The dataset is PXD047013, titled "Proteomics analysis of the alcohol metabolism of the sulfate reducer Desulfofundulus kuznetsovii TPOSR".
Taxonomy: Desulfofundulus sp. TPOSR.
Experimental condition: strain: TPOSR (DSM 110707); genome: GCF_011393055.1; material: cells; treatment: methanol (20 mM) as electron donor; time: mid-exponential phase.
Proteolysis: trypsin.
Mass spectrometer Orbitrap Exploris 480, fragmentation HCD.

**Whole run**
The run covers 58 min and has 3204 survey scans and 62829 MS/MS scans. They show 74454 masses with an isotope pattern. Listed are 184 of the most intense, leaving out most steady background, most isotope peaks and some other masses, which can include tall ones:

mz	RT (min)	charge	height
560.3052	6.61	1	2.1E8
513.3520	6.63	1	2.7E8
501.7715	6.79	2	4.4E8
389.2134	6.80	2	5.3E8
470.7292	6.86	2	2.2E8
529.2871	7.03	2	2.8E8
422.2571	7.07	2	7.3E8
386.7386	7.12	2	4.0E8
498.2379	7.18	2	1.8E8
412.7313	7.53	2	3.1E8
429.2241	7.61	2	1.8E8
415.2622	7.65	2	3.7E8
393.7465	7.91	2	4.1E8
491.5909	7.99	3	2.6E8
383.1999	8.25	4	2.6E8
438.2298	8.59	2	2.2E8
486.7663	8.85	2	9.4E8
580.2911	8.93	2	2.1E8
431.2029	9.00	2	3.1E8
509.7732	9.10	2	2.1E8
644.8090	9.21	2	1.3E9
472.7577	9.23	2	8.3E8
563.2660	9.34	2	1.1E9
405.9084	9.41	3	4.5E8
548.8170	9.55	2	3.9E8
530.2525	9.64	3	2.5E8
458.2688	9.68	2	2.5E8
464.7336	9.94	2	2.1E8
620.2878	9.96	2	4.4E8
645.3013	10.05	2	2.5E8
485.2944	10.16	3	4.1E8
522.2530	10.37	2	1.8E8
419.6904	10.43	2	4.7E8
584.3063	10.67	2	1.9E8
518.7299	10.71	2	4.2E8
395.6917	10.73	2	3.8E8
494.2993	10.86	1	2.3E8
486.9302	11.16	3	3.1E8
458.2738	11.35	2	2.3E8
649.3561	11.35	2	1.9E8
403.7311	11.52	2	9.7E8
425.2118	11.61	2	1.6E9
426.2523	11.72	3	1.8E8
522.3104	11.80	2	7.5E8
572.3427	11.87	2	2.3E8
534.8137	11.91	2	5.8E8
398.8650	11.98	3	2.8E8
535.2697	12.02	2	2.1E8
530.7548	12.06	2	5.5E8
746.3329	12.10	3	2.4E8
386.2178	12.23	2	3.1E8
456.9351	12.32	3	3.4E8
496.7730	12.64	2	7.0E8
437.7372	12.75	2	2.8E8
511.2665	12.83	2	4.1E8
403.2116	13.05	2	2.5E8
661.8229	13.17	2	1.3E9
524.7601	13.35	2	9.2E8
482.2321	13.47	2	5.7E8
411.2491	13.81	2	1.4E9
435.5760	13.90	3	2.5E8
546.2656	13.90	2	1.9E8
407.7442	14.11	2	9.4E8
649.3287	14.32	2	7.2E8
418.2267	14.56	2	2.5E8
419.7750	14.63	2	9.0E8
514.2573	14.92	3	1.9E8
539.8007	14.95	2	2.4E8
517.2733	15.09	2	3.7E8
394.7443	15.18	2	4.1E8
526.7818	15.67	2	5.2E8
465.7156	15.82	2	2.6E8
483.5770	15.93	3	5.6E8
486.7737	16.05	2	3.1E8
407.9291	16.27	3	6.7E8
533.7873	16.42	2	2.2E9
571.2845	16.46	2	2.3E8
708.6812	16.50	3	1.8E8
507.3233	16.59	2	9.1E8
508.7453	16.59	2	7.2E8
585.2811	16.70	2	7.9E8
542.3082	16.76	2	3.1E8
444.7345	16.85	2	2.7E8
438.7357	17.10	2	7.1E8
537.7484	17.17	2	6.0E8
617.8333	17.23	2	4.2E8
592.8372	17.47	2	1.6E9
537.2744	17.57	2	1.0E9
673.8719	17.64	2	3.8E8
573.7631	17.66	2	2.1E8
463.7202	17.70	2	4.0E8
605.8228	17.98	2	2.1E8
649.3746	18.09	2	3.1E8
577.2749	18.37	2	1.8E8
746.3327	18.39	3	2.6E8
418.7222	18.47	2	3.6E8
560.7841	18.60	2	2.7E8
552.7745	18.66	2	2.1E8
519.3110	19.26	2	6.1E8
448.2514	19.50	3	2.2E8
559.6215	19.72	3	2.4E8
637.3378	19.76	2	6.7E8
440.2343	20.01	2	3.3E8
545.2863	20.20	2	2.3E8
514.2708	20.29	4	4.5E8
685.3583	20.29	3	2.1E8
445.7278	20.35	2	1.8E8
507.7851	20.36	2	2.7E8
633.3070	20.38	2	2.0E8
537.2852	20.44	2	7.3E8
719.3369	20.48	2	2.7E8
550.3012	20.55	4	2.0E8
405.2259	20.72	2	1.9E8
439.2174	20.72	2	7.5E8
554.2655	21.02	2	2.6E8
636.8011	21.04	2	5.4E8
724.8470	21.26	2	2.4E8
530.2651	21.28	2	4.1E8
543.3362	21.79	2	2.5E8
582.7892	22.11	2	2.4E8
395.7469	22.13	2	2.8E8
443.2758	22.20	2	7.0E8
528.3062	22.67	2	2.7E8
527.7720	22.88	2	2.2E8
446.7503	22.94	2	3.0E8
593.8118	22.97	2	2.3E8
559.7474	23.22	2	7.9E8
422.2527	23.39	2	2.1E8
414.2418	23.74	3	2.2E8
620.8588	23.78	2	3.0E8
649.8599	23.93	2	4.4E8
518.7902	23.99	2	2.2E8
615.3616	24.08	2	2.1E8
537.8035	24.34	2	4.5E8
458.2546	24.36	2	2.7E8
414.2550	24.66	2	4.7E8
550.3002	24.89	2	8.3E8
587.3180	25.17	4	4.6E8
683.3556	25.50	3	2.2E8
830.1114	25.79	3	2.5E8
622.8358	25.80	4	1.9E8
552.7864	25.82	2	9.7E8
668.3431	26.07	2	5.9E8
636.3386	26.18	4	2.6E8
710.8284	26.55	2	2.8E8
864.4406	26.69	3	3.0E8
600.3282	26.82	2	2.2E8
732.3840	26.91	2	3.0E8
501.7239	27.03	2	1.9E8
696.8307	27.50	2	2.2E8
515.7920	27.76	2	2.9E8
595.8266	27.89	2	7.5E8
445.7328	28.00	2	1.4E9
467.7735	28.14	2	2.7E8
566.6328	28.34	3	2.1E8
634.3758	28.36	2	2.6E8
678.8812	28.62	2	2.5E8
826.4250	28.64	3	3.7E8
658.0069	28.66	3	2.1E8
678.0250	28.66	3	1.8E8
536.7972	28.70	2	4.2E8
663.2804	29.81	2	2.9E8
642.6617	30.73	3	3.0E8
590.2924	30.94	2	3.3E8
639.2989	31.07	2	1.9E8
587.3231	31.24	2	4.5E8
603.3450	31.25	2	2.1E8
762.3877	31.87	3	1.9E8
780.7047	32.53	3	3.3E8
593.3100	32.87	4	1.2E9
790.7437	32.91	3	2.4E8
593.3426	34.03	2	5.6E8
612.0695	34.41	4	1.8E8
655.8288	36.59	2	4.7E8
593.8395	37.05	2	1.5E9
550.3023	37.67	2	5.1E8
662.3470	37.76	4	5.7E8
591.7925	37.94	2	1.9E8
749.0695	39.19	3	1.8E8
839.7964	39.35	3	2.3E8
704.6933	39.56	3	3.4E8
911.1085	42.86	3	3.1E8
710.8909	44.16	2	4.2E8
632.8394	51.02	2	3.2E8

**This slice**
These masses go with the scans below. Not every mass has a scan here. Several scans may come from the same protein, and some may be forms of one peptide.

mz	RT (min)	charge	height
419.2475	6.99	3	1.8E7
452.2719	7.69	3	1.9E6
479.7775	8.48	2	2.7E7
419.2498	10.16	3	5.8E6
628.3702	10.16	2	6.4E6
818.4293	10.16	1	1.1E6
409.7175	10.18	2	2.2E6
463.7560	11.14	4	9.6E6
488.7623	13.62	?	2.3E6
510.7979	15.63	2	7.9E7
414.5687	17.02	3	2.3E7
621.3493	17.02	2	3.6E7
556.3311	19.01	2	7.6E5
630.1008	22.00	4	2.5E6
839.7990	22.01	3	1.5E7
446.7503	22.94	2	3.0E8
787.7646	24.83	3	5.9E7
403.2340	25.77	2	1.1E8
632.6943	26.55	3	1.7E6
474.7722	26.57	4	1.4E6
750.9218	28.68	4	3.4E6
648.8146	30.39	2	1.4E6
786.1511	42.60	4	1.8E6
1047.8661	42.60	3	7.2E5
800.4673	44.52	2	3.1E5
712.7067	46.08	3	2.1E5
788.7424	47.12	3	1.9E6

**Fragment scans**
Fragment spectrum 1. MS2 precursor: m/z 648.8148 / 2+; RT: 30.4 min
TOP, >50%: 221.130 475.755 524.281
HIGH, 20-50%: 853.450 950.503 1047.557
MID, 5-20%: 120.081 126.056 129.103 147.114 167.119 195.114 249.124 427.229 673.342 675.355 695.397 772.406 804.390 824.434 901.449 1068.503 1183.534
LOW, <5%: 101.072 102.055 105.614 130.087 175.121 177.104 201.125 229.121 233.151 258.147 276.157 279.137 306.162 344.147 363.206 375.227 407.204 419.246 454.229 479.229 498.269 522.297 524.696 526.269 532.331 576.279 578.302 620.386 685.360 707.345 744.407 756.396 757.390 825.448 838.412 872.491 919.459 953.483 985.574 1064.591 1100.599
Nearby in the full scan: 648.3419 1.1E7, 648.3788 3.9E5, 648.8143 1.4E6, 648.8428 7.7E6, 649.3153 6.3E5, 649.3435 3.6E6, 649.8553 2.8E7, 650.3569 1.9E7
Call: IDDEEYLIMR, 0.90
Peak assignments: 102.055 is Imm-E; 175.121 is y1; 201.125 is a2; 229.121 is b2; 306.162 is y2; 344.147 is b3; 419.246 is y3; 532.331 is y4; 695.397 is y5; 824.434 is y6; 953.483 is y7; 1068.503 is y8; 1183.534 is y9
Likely also present: TFPPPAYFVEK, 2+, precursor 648.34. Ions: 147.114 is y1; 249.124 is b2; 276.157 is y2; 375.227 is y3; 522.297 is y4; 685.360 is y5; 756.396 is y6; 853.450 is y7; 950.503 is y8; 1047.557 is y9

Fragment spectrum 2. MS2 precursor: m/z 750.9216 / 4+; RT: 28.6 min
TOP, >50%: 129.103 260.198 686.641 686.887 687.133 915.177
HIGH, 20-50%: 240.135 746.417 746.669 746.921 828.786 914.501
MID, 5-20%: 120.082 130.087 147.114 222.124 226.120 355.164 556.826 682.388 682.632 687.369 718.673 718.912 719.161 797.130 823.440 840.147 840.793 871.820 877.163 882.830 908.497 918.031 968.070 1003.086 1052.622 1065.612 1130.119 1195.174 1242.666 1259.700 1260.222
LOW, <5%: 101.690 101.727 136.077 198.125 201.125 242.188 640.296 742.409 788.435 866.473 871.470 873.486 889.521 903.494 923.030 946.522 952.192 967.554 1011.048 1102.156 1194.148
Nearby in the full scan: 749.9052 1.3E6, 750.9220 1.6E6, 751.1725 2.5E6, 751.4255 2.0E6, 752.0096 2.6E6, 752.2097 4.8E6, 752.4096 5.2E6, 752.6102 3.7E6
Call: EKPQEGEVVAVGPGRLLENGTRVPIDLK, 0.99
Peak assignments: 129.103 is y1-H2O; 130.087 is y1-NH3; 147.114 is y1; 198.125 is internal-PQ-CO; 226.120 is internal-PQ; 240.135 is b2-H2O; 242.188 is y2-H2O; 260.198 is y2; 355.164 is internal-PQE; 556.826 is y10²⁺; 640.296 is internal-PQEGEV; 686.641 is y26⁴⁺; 686.887 is y26⁴⁺ iso1; 687.133 is y26⁴⁺ iso2; 687.369 is b20³⁺; 746.417 is parent-H2O⁴⁺; 746.669 is parent-NH3⁴⁺; 746.921 is parent-NH3⁴⁺ iso1; 797.130 is y23³⁺; 840.147 is y24³⁺; 882.830 is y25³⁺; 889.521 is y16²⁺; 914.501 is b26³⁺; 915.177 is y26³⁺; 918.031 is y17²⁺; 952.192 is b27³⁺; 967.554 is y18²⁺; 1003.086 is y19²⁺; 1052.622 is y20²⁺; 1102.156 is y21²⁺; 1195.174 is y23²⁺; 1259.700 is y24²⁺

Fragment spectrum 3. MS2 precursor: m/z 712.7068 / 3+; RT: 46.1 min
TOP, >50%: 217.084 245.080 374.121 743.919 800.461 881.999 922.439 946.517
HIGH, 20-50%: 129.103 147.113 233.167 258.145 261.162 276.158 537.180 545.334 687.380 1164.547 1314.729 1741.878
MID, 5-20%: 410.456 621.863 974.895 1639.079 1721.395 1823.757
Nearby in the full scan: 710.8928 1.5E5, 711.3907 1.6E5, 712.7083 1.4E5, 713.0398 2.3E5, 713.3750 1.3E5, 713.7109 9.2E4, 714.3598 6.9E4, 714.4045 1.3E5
Call: DEEYLIMREADILGVIEK, 0.99
Peak assignments: 129.103 is y1-H2O; 147.113 is y1; 217.084 is a2; 245.080 is b2; 258.145 is y2-H2O; 276.158 is y2; 374.121 is b3; 537.180 is b4; 545.334 is y5; 621.863 is y11²⁺; 687.380 is y12²⁺; 743.919 is y13²⁺; 800.461 is y14²⁺; 881.999 is y15²⁺; 946.517 is y16²⁺

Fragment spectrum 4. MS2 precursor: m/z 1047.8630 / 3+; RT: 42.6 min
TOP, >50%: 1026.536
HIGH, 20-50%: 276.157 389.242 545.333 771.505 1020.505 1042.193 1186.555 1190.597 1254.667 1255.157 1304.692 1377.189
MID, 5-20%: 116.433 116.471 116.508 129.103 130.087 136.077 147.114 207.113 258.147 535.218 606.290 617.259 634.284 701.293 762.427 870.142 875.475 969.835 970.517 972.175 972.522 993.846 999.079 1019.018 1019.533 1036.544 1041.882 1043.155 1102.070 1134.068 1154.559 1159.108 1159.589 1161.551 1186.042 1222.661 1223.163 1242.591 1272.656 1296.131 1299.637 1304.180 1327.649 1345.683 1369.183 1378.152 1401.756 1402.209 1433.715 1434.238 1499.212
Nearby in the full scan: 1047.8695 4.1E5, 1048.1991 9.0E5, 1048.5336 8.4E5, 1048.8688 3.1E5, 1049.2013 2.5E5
Against scan 3, this peptide measures about 1005.47 Da heavier. The peaks in common include scan 3's y1, y2 and y5.
Call: YAGNEVKIDDEEYLIM(+15.99)READILGVIEK, 0.90
Peak assignments: 129.103 is y1-H2O; 130.087 is y1-NH3; 136.077 is Imm-Y; 147.114 is y1; 207.113 is a2; 258.147 is y2-H2O; 276.157 is y2; 389.242 is y3; 535.218 is b5; 545.333 is y5; 606.290 is a6; 617.259 is b6-NH3; 634.284 is b6; 771.505 is y7; 875.475 is b8; 969.835 is y25³⁺; 1019.018 is y17²⁺; 1026.536 is parent-CH4SO³⁺; 1041.882 is parent-H2O³⁺; 1042.193 is parent-NH3³⁺; 1102.070 is y19-CH4SO²⁺; 1134.068 is y19²⁺; 1186.042 is b20²⁺; 1190.597 is y20²⁺; 1222.661 is y21-CH4SO²⁺; 1223.163 is y21-CH4SO²⁺ iso1; 1242.591 is b21²⁺; 1254.667 is y21²⁺; 1304.180 is y22²⁺; 1304.692 is y22²⁺ iso1; 1327.649 is b23²⁺; 1377.189 is b24²⁺; 1433.715 is b25²⁺

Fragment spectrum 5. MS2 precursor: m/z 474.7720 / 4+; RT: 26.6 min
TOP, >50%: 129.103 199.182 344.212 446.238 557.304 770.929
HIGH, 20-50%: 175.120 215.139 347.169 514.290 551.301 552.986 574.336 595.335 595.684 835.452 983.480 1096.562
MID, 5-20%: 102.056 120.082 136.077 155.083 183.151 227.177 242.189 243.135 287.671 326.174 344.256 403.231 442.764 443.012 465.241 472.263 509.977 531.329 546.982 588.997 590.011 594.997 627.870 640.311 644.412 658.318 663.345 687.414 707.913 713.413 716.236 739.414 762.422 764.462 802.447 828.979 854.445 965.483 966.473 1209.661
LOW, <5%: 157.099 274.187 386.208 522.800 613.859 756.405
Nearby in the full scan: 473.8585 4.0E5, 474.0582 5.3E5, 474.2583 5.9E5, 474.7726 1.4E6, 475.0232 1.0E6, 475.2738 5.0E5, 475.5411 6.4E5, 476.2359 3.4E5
Call: LLEN(+0.98)GTRVPIDLKVGDR, 0.98
Peak assignments: 102.056 is Imm-E; 129.103 is internal-VG-CO; 157.099 is internal-VG; 175.120 is y1; 199.182 is a2; 215.139 is internal-LE-CO; 227.177 is b2; 242.189 is internal-LK; 243.135 is internal-LE; 287.671 is y5²⁺; 326.174 is internal-PID; 344.212 is y6²⁺; 347.169 is y3; 446.238 is y4; 514.290 is y14³⁺; 557.304 is y15³⁺; 574.336 is y5; 594.997 is y16³⁺; 595.335 is y16³⁺ iso1; 687.414 is y6; 713.413 is y13²⁺; 762.422 is y14-NH3²⁺; 770.929 is y14²⁺; 802.447 is y7; 835.452 is y15²⁺; 1209.661 is b11

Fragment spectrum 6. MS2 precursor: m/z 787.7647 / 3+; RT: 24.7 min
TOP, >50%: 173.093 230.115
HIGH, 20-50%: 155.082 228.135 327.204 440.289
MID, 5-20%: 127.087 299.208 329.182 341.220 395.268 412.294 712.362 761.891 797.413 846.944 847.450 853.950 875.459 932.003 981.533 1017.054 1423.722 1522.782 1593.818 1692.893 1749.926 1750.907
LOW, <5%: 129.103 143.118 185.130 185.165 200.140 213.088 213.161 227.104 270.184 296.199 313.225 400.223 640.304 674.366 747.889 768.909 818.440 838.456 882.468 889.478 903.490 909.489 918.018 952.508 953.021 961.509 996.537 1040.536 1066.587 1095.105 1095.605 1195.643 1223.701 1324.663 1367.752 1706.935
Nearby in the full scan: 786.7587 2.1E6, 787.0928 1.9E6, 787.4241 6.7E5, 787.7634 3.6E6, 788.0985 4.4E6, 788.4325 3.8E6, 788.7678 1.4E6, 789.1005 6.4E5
Call: GGIVLPETAKEKPQEGEVVAVGPG, 0.99
Peak assignments: 155.082 is y2-H2O; 173.093 is y2; 185.165 is internal-IV-CO; 200.140 is a3; 213.161 is internal-IV; 227.104 is internal-PE; 228.135 is b3; 230.115 is y3; 270.184 is internal-GIV; 299.208 is a4; 327.204 is b4; 329.182 is y4; 400.223 is y5; 412.294 is a5; 440.289 is b5; 882.468 is b17²⁺; 932.003 is b18²⁺; 952.508 is y19-H2O²⁺; 961.509 is y19²⁺; 981.533 is b19²⁺; 1017.054 is b20²⁺; 1066.587 is b21²⁺; 1095.105 is b22²⁺; 1095.605 is b11; 1223.701 is b12

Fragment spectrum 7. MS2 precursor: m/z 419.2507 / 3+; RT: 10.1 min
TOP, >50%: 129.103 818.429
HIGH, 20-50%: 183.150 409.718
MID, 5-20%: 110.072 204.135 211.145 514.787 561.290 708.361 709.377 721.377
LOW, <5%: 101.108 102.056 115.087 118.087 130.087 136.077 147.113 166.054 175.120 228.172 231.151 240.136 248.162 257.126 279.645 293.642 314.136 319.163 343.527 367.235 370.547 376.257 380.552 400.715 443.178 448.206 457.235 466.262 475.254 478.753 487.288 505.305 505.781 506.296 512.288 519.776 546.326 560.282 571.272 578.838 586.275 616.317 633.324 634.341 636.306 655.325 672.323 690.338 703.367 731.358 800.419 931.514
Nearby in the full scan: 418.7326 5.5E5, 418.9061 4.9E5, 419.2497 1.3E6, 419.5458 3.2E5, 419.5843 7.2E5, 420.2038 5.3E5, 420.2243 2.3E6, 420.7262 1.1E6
Call: VKPLPSEEKTK, 0.99
Peak assignments: 101.108 is Imm-K; 102.056 is Imm-E; 129.103 is y1-H2O; 130.087 is y1-NH3; 147.113 is y1; 211.145 is b2-NH3; 228.172 is b2; 248.162 is y2; 314.136 is internal-PSE; 343.527 is y9³⁺; 376.257 is y3; 400.715 is y7-H2O²⁺; 409.718 is y7²⁺; 443.178 is internal-PSEE; 466.262 is y8²⁺; 487.288 is y4-H2O; 505.305 is y4; 505.781 is y9-H2O²⁺; 514.787 is y9²⁺; 571.272 is internal-PSEEK; 578.838 is y10²⁺; 634.341 is y5; 672.323 is internal-PSEEKT; 703.367 is y6-H2O; 721.377 is y6; 800.419 is y7-H2O; 818.429 is y7; 931.514 is y8

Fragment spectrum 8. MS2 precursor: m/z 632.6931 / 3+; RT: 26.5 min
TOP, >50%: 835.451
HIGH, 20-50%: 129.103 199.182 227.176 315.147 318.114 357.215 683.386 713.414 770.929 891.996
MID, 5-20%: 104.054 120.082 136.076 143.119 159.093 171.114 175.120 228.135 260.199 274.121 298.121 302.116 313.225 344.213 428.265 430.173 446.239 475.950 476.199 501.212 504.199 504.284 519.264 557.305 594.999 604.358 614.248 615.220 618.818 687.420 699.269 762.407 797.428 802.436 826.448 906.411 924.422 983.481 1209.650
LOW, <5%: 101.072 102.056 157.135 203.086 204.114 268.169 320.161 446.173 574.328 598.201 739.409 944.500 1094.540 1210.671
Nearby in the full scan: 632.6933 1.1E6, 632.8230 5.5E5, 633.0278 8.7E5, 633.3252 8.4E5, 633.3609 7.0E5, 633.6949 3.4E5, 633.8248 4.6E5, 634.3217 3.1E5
The same neutral mass as scan 5, in a different charge state and at about the same time. Recurring here: scan 5's y5, y6, y6²⁺, y7, y13²⁺, y14²⁺, y15²⁺ and y16³⁺.
Call: LLEN(+0.98)GTRVPIDLKVGDR, 0.99
Peak assignments: 102.056 is Imm-E; 175.120 is y1; 199.182 is a2; 227.176 is b2; 344.213 is y6²⁺; 357.215 is internal-DLK; 446.239 is y4; 557.305 is y5-NH3; 574.328 is y5; 594.999 is y16³⁺; 687.420 is y6; 713.414 is y13²⁺; 762.407 is y14-NH3²⁺; 770.929 is y14²⁺; 802.436 is y7; 826.448 is y15-H2O²⁺; 835.451 is y15²⁺; 891.996 is y16²⁺; 1209.650 is b11

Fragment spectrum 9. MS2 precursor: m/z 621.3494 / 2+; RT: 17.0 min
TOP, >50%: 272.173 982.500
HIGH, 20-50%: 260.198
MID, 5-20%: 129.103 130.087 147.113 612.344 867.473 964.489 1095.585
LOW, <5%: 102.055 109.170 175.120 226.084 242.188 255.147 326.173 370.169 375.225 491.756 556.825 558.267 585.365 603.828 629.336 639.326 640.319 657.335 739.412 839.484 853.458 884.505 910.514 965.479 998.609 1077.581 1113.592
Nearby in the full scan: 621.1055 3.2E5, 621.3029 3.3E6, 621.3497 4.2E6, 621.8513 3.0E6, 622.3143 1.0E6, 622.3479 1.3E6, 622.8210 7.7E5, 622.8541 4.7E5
Relative to scan 2, this peptide measures about 1758.97 Da lighter. Shared peaks include that scan's y1, y2 and y10²⁺.
Call: ENGTRVPIDLK, 0.99
Peak assignments: 102.055 is a1; 129.103 is y1-H2O; 130.087 is y1-NH3; 147.113 is y1; 226.084 is b2-H2O; 242.188 is y2-H2O; 260.198 is y2; 326.173 is internal-PID; 375.225 is y3; 491.756 is b9²⁺; 556.825 is y10²⁺; 558.267 is b5; 585.365 is y5; 612.344 is parent-H2O²⁺; 629.336 is a6; 639.326 is b6-H2O; 657.335 is b6; 867.473 is b8; 964.489 is b9-H2O; 965.479 is b9-NH3; 982.500 is b9; 998.609 is y9; 1077.581 is b10-H2O; 1095.585 is b10

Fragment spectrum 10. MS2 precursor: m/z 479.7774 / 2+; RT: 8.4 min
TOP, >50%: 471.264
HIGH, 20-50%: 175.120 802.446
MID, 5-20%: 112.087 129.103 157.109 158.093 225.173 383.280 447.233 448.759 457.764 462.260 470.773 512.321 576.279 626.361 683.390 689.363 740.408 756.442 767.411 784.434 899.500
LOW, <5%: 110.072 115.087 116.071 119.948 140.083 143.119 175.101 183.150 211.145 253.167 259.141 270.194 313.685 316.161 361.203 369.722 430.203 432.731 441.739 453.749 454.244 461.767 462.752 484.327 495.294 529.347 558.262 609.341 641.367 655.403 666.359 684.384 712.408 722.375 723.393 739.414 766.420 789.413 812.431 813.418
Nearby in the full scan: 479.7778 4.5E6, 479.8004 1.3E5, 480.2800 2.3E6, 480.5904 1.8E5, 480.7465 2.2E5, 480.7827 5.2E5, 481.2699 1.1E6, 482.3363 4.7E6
Call: RLLENGTR, 0.99
Peak assignments: 112.087 is Imm-R-NH3; 157.109 is y1-H2O; 158.093 is y1-NH3; 175.120 is y1; 253.167 is b2-NH3; 259.141 is y2-NH3; 270.194 is b2; 313.685 is b5²⁺; 316.161 is y3-NH3; 383.280 is b3; 430.203 is y4-NH3; 447.233 is y4; 470.773 is parent-H2O²⁺; 471.264 is parent-NH3²⁺; 484.327 is a4; 495.294 is b4-NH3; 512.321 is b4; 558.262 is y5-H2O; 576.279 is y5; 609.341 is b5-NH3; 626.361 is b5; 666.359 is b6-NH3; 683.390 is b6; 689.363 is y6; 756.442 is a7; 766.420 is b7-H2O; 767.411 is b7-NH3; 784.434 is b7; 802.446 is y7

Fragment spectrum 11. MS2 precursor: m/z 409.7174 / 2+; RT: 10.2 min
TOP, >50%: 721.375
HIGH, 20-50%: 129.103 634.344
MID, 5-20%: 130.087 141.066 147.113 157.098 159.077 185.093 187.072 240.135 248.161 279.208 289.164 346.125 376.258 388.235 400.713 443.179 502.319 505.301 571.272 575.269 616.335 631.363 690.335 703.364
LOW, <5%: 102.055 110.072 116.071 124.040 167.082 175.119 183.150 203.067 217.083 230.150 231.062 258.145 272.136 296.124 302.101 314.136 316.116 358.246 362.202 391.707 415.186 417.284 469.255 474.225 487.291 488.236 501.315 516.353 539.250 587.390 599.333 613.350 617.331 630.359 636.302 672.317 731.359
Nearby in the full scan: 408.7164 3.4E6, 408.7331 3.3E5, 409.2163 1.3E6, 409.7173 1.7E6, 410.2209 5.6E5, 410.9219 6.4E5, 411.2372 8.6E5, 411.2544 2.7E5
Relative to scan 7, this peptide measures about 437.31 Da lighter. The two peak together, so the shorter may have broken off the longer in the ion source. Shared peaks include that scan's y1, y2, y3, y4, y5 and y6.
Call: PSEEKTK, 0.99
Peak assignments: 102.055 is Imm-E; 129.103 is y1-H2O; 130.087 is y1-NH3; 147.113 is y1; 157.098 is a2; 167.082 is b2-H2O; 185.093 is b2; 217.083 is internal-SE; 230.150 is y2-H2O; 240.135 is internal-EK-H2O; 248.161 is y2; 258.145 is internal-EK; 296.124 is b3-H2O; 314.136 is b3; 346.125 is internal-SEE; 358.246 is y3-H2O; 376.258 is y3; 400.713 is parent-H2O²⁺; 415.186 is a4; 443.179 is b4; 487.291 is y4-H2O; 488.236 is internal-EEKT; 505.301 is y4; 571.272 is b5; 616.335 is y5-H2O; 634.344 is y5; 672.317 is b6; 703.364 is y6-H2O; 721.375 is y6

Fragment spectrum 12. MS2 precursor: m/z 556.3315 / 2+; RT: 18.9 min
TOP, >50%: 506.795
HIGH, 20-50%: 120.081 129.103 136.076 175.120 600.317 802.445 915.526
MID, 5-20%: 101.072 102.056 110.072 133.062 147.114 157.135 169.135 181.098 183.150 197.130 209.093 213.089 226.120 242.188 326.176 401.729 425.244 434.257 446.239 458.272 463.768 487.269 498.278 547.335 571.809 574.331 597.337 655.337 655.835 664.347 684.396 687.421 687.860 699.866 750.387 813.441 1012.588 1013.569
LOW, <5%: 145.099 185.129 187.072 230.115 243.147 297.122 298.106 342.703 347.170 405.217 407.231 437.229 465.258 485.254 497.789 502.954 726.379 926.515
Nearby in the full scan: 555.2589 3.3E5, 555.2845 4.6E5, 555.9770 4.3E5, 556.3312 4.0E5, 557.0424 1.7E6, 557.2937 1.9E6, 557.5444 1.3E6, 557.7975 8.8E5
Relative to scan 8, this peptide measures about 784.41 Da lighter. Shared peaks include that scan's y1, y4, y5, y6 and y7. Moved by the same mass: that scan's b11 to 425.244 (b4 here).
Call: VPIDLKVGDR, 0.99
Peak assignments: 169.135 is a2; 175.120 is y1; 197.130 is b2; 242.188 is internal-LK; 326.176 is internal-PID; 347.170 is y3; 401.729 is y7²⁺; 407.231 is b4-H2O; 425.244 is b4; 446.239 is y4; 458.272 is y8²⁺; 497.789 is y9-H2O²⁺; 498.278 is y9-NH3²⁺; 506.795 is y9²⁺; 574.331 is y5; 687.421 is y6; 802.445 is y7; 915.526 is y8; 1012.588 is y9

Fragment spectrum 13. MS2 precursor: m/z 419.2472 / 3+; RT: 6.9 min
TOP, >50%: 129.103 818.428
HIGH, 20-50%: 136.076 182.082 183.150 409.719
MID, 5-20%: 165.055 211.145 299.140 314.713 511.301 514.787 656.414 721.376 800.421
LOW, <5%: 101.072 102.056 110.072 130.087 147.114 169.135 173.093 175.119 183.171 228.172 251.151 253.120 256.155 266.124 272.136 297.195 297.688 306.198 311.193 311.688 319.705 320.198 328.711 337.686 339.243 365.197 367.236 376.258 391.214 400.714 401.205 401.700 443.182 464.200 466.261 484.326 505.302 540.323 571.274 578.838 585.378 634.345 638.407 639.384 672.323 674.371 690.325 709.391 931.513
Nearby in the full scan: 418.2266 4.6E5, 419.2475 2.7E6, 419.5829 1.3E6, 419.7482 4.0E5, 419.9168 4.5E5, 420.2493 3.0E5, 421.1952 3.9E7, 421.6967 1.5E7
Same precursor as scan 7, but 3 min earlier. The peaks in common include that scan's y5, y6, y7, y7²⁺, y8, y8²⁺, y9²⁺ and y10²⁺.
Call: VKPLPSEEKTK, 0.99
Peak assignments: 102.056 is Imm-E; 129.103 is y1-H2O; 130.087 is y1-NH3; 147.114 is y1; 211.145 is b2-NH3; 228.172 is b2; 339.243 is internal-KPL; 376.258 is y3; 400.714 is y7-H2O²⁺; 401.205 is y7-NH3²⁺; 409.719 is y7²⁺; 443.182 is internal-PSEE; 466.261 is y8²⁺; 505.302 is y4; 514.787 is y9²⁺; 571.274 is internal-PSEEK; 578.838 is y10²⁺; 634.345 is y5; 672.323 is internal-PSEEKT; 721.376 is y6; 800.421 is y7-H2O; 818.428 is y7; 931.513 is y8

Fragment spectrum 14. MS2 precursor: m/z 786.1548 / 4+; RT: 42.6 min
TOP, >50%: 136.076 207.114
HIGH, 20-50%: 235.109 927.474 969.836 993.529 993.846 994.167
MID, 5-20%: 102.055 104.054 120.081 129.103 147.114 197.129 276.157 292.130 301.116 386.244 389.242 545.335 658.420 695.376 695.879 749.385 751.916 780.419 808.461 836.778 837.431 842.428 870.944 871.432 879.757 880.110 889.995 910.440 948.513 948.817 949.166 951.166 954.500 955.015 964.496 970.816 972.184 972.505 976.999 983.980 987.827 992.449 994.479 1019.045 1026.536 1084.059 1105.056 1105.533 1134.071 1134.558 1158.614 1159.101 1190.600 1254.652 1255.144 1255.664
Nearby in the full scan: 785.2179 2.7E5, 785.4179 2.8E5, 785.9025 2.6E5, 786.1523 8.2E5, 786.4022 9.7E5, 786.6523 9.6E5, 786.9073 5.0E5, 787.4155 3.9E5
Same neutral mass as scan 4, at another charge and at about the same time. The peaks in common include that scan's y1, y2, y3, y5, y19²⁺, y20²⁺, y21²⁺ and y25³⁺.
Call: YAGNEVKIDDEEYLIM(+15.99)READILGVIEK, 0.99
Peak assignments: 102.055 is Imm-E; 104.054 is Imm-M; 129.103 is y1-H2O; 136.076 is Imm-Y; 147.114 is y1; 207.114 is a2; 235.109 is b2; 276.157 is y2; 292.130 is b3; 301.116 is internal-GNE; 389.242 is y3; 545.335 is y5; 658.420 is y6; 695.376 is y12²⁺; 695.879 is y12²⁺ iso1; 751.916 is y13²⁺; 808.461 is y14²⁺; 836.778 is y21³⁺; 889.995 is y15²⁺; 954.500 is y16²⁺; 969.836 is y25³⁺; 993.529 is y26³⁺; 1019.045 is y17²⁺; 1105.533 is b10; 1134.071 is y19²⁺; 1158.614 is y20-CH4SO²⁺; 1190.600 is y20²⁺; 1254.652 is y21²⁺; 1255.144 is y21²⁺ iso1

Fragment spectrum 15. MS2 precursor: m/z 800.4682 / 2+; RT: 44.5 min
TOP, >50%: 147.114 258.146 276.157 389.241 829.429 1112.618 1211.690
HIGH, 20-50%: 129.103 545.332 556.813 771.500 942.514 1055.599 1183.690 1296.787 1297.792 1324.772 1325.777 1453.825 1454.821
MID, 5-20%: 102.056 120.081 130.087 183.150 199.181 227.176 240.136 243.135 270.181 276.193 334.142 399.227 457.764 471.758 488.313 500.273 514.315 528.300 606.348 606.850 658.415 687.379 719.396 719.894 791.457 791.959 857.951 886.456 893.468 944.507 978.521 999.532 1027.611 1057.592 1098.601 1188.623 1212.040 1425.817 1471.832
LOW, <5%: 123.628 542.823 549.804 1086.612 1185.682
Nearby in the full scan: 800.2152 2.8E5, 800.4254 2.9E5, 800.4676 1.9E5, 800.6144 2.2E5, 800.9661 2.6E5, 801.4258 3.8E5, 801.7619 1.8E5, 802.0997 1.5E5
Compared with scan 3, the neutral mass is about 536.18 Da lighter. The peaks in common include that scan's y1, y2, y5 and y12²⁺.
Call: LIMREADILGVIEK, 0.99
Peak assignments: 102.056 is Imm-E; 129.103 is y1-H2O; 130.087 is y1-NH3; 147.114 is y1; 199.181 is a2; 227.176 is b2; 243.135 is internal-IE; 258.146 is y2-H2O; 270.181 is internal-LGV; 276.157 is y2; 389.241 is y3; 399.227 is internal-DILG; 471.758 is b8²⁺; 488.313 is y4; 514.315 is b4; 528.300 is b9²⁺; 545.332 is y5; 556.813 is b10²⁺; 606.348 is b11²⁺; 658.415 is y6; 687.379 is y12²⁺; 771.500 is y7; 791.457 is parent-H2O²⁺; 791.959 is parent-NH3²⁺; 829.429 is b7; 942.514 is b8; 1055.599 is b9; 1086.612 is y10; 1112.618 is b10; 1183.690 is a11; 1211.690 is b11; 1324.772 is b12; 1325.777 is b12 iso1; 1425.817 is a13; 1453.825 is b13; 1454.821 is b13 iso1

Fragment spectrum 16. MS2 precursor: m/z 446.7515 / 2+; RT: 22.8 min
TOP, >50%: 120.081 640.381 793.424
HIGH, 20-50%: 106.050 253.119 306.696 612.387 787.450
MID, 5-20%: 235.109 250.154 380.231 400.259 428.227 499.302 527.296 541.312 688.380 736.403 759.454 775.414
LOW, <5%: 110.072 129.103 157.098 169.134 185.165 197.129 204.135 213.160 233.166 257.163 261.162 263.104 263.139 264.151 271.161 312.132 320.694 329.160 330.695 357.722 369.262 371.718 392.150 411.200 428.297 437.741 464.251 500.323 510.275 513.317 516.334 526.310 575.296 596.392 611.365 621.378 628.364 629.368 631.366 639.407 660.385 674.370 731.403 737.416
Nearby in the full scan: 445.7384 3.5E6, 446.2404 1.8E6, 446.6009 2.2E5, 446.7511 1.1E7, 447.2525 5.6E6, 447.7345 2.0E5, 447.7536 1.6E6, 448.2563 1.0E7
Call: VGDRVLFS, 0.99
Peak assignments: 106.050 is y1; 120.081 is Imm-F; 129.103 is a2; 157.098 is b2; 185.165 is internal-VL-CO; 213.160 is internal-VL; 233.166 is internal-LF-CO; 235.109 is y2-H2O; 253.119 is y2; 261.162 is internal-LF; 264.151 is b5²⁺; 320.694 is b6²⁺; 329.160 is internal-GDR; 369.262 is internal-RVL; 411.200 is b4-NH3; 428.227 is b4; 437.741 is parent-H2O²⁺; 499.302 is a5; 510.275 is b5-NH3; 516.334 is internal-RVLF; 527.296 is b5; 612.387 is a6; 621.378 is y5; 640.381 is b6; 736.403 is y6; 759.454 is a7; 775.414 is y7-H2O; 787.450 is b7; 793.424 is y7

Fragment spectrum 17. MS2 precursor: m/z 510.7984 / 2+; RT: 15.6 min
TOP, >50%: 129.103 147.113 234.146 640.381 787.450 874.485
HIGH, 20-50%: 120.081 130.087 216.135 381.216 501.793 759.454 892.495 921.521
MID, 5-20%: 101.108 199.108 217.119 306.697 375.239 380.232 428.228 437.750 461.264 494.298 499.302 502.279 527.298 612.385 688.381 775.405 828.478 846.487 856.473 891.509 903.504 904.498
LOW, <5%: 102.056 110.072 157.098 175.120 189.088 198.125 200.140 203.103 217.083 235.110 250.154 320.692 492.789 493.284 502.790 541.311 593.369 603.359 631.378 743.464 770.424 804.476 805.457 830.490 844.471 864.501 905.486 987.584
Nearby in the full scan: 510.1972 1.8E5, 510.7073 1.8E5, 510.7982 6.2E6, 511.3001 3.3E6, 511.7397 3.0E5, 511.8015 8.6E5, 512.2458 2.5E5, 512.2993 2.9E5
Relative to scan 16, this peptide measures about 128.09 Da heavier. Recurring here: that scan's b2, b4, b5, b6, b6²⁺ and b7. Moved by the same mass: scan 16's y1 to 234.146 (y2 here), y2 to 381.216 (y3 here), y6 to 864.501 (y7 here), y7 to 921.521 (y8 here).
Call: VGDRVLFSK, 0.99
Peak assignments: 101.108 is Imm-K; 120.081 is Imm-F; 129.103 is a2; 130.087 is y1-NH3; 147.113 is y1; 157.098 is b2; 216.135 is y2-H2O; 217.119 is y2-NH3; 234.146 is y2; 235.110 is internal-FS; 320.692 is b6²⁺; 375.239 is y6²⁺; 381.216 is y3; 428.228 is b4; 437.750 is b8²⁺; 461.264 is y8²⁺; 494.298 is y4; 499.302 is a5; 501.793 is parent-H2O²⁺; 527.298 is b5; 593.369 is y5; 612.385 is a6; 640.381 is b6; 759.454 is a7; 770.424 is b7-NH3; 787.450 is b7; 846.487 is y7-H2O; 856.473 is b8-H2O; 864.501 is y7; 874.485 is b8; 903.504 is y8-H2O; 904.498 is y8-NH3; 921.521 is y8

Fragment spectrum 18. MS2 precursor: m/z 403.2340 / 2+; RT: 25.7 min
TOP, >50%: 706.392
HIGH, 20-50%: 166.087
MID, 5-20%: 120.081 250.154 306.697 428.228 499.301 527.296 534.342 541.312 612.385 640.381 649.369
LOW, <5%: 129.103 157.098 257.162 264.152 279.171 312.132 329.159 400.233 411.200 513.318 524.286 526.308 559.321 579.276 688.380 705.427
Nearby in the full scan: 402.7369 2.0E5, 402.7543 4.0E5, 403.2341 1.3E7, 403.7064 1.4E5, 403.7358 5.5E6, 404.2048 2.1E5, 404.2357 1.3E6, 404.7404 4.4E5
Compared with scan 16, the neutral mass is about 87.04 Da lighter. Recurring here: scan 16's b2, b4, b5, b5²⁺ and b6. Moved by the same mass: that scan's y2 to 166.087 (y1 here), y5 to 534.342 (y4 here), y6 to 649.369 (y5 here), y7 to 706.392 (y6 here).
Call: VGDRVLF, 0.99
Peak assignments: 120.081 is Imm-F; 129.103 is a2; 157.098 is b2; 166.087 is y1; 264.152 is b5²⁺; 279.171 is y2; 329.159 is internal-GDR; 400.233 is a4; 411.200 is b4-NH3; 428.228 is b4; 499.301 is a5; 527.296 is b5; 534.342 is y4; 612.385 is a6; 640.381 is b6; 649.369 is y5; 688.380 is y6-H2O; 706.392 is y6

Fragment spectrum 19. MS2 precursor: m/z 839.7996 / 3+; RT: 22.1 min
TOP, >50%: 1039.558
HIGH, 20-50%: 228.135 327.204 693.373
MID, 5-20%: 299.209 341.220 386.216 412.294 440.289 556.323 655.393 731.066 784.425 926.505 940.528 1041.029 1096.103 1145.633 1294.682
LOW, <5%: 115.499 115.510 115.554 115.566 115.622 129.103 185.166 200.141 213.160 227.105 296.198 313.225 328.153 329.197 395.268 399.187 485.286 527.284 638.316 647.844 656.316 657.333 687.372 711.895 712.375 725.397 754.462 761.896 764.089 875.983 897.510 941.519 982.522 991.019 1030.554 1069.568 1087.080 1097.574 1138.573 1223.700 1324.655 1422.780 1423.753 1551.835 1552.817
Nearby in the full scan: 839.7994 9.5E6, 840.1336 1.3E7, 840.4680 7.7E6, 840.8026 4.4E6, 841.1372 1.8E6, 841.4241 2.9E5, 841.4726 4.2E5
Compared with scan 6, this peptide measures about 156.10 Da heavier. The peaks in common include that scan's b3, b4, b5 and b12. Moved by the same mass, divided by the ion's charge: that scan's y2 to 329.197 (y3 here), y3 to 386.216 (y4 here), y4 to 485.286 (y5 here), y5 to 556.323 (y6 here), y19²⁺ to 1039.558 (y20²⁺ here).
Call: GGIVLPETAKEKPQEGEVVAVGPGR, 0.99
Peak assignments: 185.166 is internal-IV-CO; 200.141 is a3; 213.160 is internal-IV; 227.105 is internal-PE; 228.135 is b3; 299.209 is a4; 327.204 is b4; 328.153 is internal-PET; 329.197 is y3; 386.216 is y4; 399.187 is internal-PETA; 412.294 is a5; 440.289 is b5; 485.286 is y5; 527.284 is internal-PETAK; 556.323 is y6; 647.844 is y13²⁺; 655.393 is y7; 711.895 is y14²⁺; 754.462 is y8; 764.089 is y22³⁺; 875.983 is y17²⁺; 926.505 is y18²⁺; 940.528 is y10; 982.522 is y19-NH3²⁺; 991.019 is y19²⁺; 1030.554 is y20-H2O²⁺; 1039.558 is y20²⁺; 1069.568 is y11; 1096.103 is y21²⁺; 1145.633 is y22²⁺; 1223.700 is b12; 1294.682 is y13; 1422.780 is y14; 1551.835 is y15

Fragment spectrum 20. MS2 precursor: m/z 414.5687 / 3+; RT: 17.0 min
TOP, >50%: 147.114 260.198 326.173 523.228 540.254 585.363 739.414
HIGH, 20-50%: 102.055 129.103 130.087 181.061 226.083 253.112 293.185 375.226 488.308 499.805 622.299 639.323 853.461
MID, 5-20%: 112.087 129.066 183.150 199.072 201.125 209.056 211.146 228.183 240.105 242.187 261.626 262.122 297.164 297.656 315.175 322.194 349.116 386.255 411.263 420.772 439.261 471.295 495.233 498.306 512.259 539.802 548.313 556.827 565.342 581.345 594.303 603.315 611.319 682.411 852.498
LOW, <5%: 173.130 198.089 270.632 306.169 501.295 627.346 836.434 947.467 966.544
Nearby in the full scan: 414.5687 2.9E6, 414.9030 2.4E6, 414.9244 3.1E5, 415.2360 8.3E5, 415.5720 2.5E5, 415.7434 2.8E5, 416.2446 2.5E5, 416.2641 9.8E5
The same neutral mass as scan 9, at another charge and at about the same time. Recurring here: scan 9's y1, y2, y3, y5 and y10²⁺.
Call: ENGTRVPIDLK, 0.99
Peak assignments: 102.055 is a1; 112.087 is Imm-R-NH3; 129.103 is y1-H2O; 130.087 is y1-NH3; 147.114 is y1; 183.150 is internal-PI-CO; 211.146 is internal-PI; 226.083 is b2-H2O; 242.187 is y2-H2O; 260.198 is y2; 270.632 is b5-H2O²⁺; 293.185 is y5²⁺; 326.173 is internal-PID; 375.226 is y3; 420.772 is y7²⁺; 439.261 is internal-PIDL; 471.295 is y8²⁺; 488.308 is y4; 499.805 is y9²⁺; 540.254 is b5-H2O; 548.313 is y10-NH3²⁺; 556.827 is y10²⁺; 585.363 is y5; 639.323 is b6-H2O

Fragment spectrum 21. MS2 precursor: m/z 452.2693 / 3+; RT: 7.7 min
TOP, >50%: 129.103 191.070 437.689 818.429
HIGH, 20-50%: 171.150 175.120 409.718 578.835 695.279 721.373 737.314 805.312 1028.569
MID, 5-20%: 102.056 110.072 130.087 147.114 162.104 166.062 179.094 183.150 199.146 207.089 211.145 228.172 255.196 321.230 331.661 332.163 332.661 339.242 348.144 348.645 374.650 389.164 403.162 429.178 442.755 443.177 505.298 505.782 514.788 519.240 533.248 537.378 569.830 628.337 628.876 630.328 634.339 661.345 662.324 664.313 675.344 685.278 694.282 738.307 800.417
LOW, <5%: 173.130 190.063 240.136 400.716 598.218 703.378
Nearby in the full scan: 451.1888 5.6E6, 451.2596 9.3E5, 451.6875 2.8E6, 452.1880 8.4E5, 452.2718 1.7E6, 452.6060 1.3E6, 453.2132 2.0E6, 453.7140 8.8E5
Compared with scan 7, the neutral mass is about 99.06 Da heavier. The peaks in common include scan 7's y1, y4, y5, y6, y7, y7²⁺, y9²⁺ and y10²⁺.
Call: VVKPLPSEEKTK, 0.90
Peak assignments: 102.056 is Imm-E; 129.103 is y1-H2O; 130.087 is y1-NH3; 147.114 is y1; 171.150 is a2; 199.146 is b2; 339.242 is internal-KPL; 400.716 is y7-H2O²⁺; 409.718 is y7²⁺; 443.177 is internal-PSEE; 505.298 is y4; 505.782 is y9-H2O²⁺; 514.788 is y9²⁺; 537.378 is b5; 569.830 is y10-H2O²⁺; 578.835 is y10²⁺; 634.339 is y5; 721.373 is y6; 800.417 is y7-H2O; 818.429 is y7; 1028.569 is y9

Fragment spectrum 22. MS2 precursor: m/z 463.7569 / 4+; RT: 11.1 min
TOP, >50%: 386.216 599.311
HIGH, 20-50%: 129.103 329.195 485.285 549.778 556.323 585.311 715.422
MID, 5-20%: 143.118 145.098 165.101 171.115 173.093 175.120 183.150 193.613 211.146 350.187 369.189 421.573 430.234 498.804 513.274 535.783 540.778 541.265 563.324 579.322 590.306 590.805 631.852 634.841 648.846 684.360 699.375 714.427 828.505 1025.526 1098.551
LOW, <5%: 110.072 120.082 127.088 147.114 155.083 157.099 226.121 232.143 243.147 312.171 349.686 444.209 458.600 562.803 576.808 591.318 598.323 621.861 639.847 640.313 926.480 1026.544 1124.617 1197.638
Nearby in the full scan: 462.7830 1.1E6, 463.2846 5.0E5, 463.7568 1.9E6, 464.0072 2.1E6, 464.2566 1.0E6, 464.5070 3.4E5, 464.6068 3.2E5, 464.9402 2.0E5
Relative to scan 19, the neutral mass is about 665.38 Da lighter. Recurring here: that scan's y3, y4, y5 and y6.
Call: TAKEKPQEGEVVAVGPGR, 0.99
Peak assignments: 129.103 is internal-VG-CO; 143.118 is internal-VA-CO; 145.098 is a2; 155.083 is b2-H2O; 157.099 is internal-VG; 165.101 is y3²⁺; 171.115 is internal-VA; 173.093 is b2; 175.120 is y1; 193.613 is y4²⁺; 226.121 is internal-PQ; 232.143 is y2; 243.147 is y5²⁺; 312.171 is y3-NH3; 329.195 is y3; 369.189 is y4-NH3; 386.216 is y4; 430.234 is b4; 485.285 is y5; 540.778 is b10-H2O²⁺; 541.265 is b10-NH3²⁺; 549.778 is b10²⁺; 556.323 is y6; 590.306 is b11-H2O²⁺; 590.805 is b11-NH3²⁺; 599.311 is b11²⁺; 639.847 is b12-H2O²⁺; 648.846 is b12²⁺; 684.360 is b13²⁺; 1098.551 is b10; 1197.638 is y12

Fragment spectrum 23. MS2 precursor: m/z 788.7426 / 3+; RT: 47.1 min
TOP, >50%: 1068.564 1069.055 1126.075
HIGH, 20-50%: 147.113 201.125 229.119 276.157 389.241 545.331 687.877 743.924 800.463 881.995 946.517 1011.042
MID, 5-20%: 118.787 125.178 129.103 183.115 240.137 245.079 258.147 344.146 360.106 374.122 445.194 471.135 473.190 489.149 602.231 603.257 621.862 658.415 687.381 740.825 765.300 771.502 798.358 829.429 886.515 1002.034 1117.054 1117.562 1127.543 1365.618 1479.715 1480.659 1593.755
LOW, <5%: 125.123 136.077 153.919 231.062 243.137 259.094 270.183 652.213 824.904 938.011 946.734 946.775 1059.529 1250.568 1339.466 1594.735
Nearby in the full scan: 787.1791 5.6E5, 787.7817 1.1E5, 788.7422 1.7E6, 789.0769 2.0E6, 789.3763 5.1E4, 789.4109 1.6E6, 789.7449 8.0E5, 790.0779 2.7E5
Compared with scan 3, the neutral mass is about 228.11 Da heavier. The peaks in common include scan 3's y2, y5, y11²⁺, y12²⁺, y13²⁺, y14²⁺, y15²⁺ and y16²⁺. Shifted by that mass: scan 3's b2 to 473.190 (b4 here), b3 to 602.231 (b5 here), b4 to 765.300 (b6 here).
Call: IDDEEYLIMREADILGVIEK, 0.99
Peak assignments: 129.103 is y1-H2O; 136.077 is Imm-Y; 147.113 is y1; 201.125 is a2; 229.119 is b2; 231.062 is internal-DD; 243.137 is internal-IE; 245.079 is internal-DE; 258.147 is y2-H2O; 259.094 is internal-EE; 270.183 is internal-LGV; 276.157 is y2; 344.146 is b3; 360.106 is internal-DDE; 374.122 is internal-DEE; 389.241 is y3; 445.194 is a4; 473.190 is b4; 489.149 is internal-DDEE; 545.331 is y5; 602.231 is b5; 621.862 is y11²⁺; 658.415 is y6; 687.381 is y12²⁺; 687.877 is y12²⁺ iso1; 743.924 is y13²⁺; 765.300 is b6; 771.502 is y7; 800.463 is y14²⁺; 881.995 is y15²⁺; 886.515 is y8; 938.011 is y16-NH3²⁺; 946.517 is y16²⁺; 1002.034 is y17-H2O²⁺; 1011.042 is y17²⁺; 1068.564 is y18²⁺; 1117.054 is y19-H2O²⁺; 1117.562 is y19-NH3²⁺; 1126.075 is y19²⁺

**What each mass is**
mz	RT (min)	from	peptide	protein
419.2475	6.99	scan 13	VKPLPSEEKTK	groES
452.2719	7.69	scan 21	VVKPLPSEEKTK	groES
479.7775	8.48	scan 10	RLLENGTR	groES
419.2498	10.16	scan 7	VKPLPSEEKTK	groES
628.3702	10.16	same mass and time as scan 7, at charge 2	VKPLPSEEKTK	groES
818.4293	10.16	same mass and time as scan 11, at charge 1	PSEEKTK	groES
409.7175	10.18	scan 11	PSEEKTK	groES
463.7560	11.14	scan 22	TAKEKPQEGEVVAVGPGR	groES
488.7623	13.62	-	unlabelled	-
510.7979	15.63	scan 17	VGDRVLFSK	groES
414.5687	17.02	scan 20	ENGTRVPIDLK	groES
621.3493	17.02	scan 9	ENGTRVPIDLK	groES
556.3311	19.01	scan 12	VPIDLKVGDR	groES
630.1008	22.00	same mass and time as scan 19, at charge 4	GGIVLPETAKEKPQEGEVVAVGPGR	groES
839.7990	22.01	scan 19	GGIVLPETAKEKPQEGEVVAVGPGR	groES
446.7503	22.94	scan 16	VGDRVLFS	groES
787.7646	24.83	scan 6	GGIVLPETAKEKPQEGEVVAVGPG	groES
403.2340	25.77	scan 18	VGDRVLF	groES
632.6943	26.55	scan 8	LLEN(+0.98)GTRVPIDLKVGDR	groES
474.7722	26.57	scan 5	LLEN(+0.98)GTRVPIDLKVGDR	groES
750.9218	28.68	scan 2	EKPQEGEVVAVGPGRLLENGTRVPIDLK	groES
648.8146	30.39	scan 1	IDDEEYLIMR	groES
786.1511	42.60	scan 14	YAGNEVKIDDEEYLIM(+15.99)READILGVIEK	groES
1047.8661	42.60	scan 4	YAGNEVKIDDEEYLIM(+15.99)READILGVIEK	groES
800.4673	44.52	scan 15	LIMREADILGVIEK	groES
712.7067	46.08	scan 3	DEEYLIMREADILGVIEK	groES
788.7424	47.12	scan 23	IDDEEYLIMREADILGVIEK	groES

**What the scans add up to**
- Scans 1, 2, 3, 4, 5, 6, 7, 8, 9, 10, 11, 12, 13, 14, 15, 16, 17, 18, 19, 20, 21, 22 and 23: 19 peptides of Co-chaperonin GroES (groES, A0A1M6E6F8, Desulfofundulus thermosubterraneus). These scans cover residues 11-96 of its 96 residues.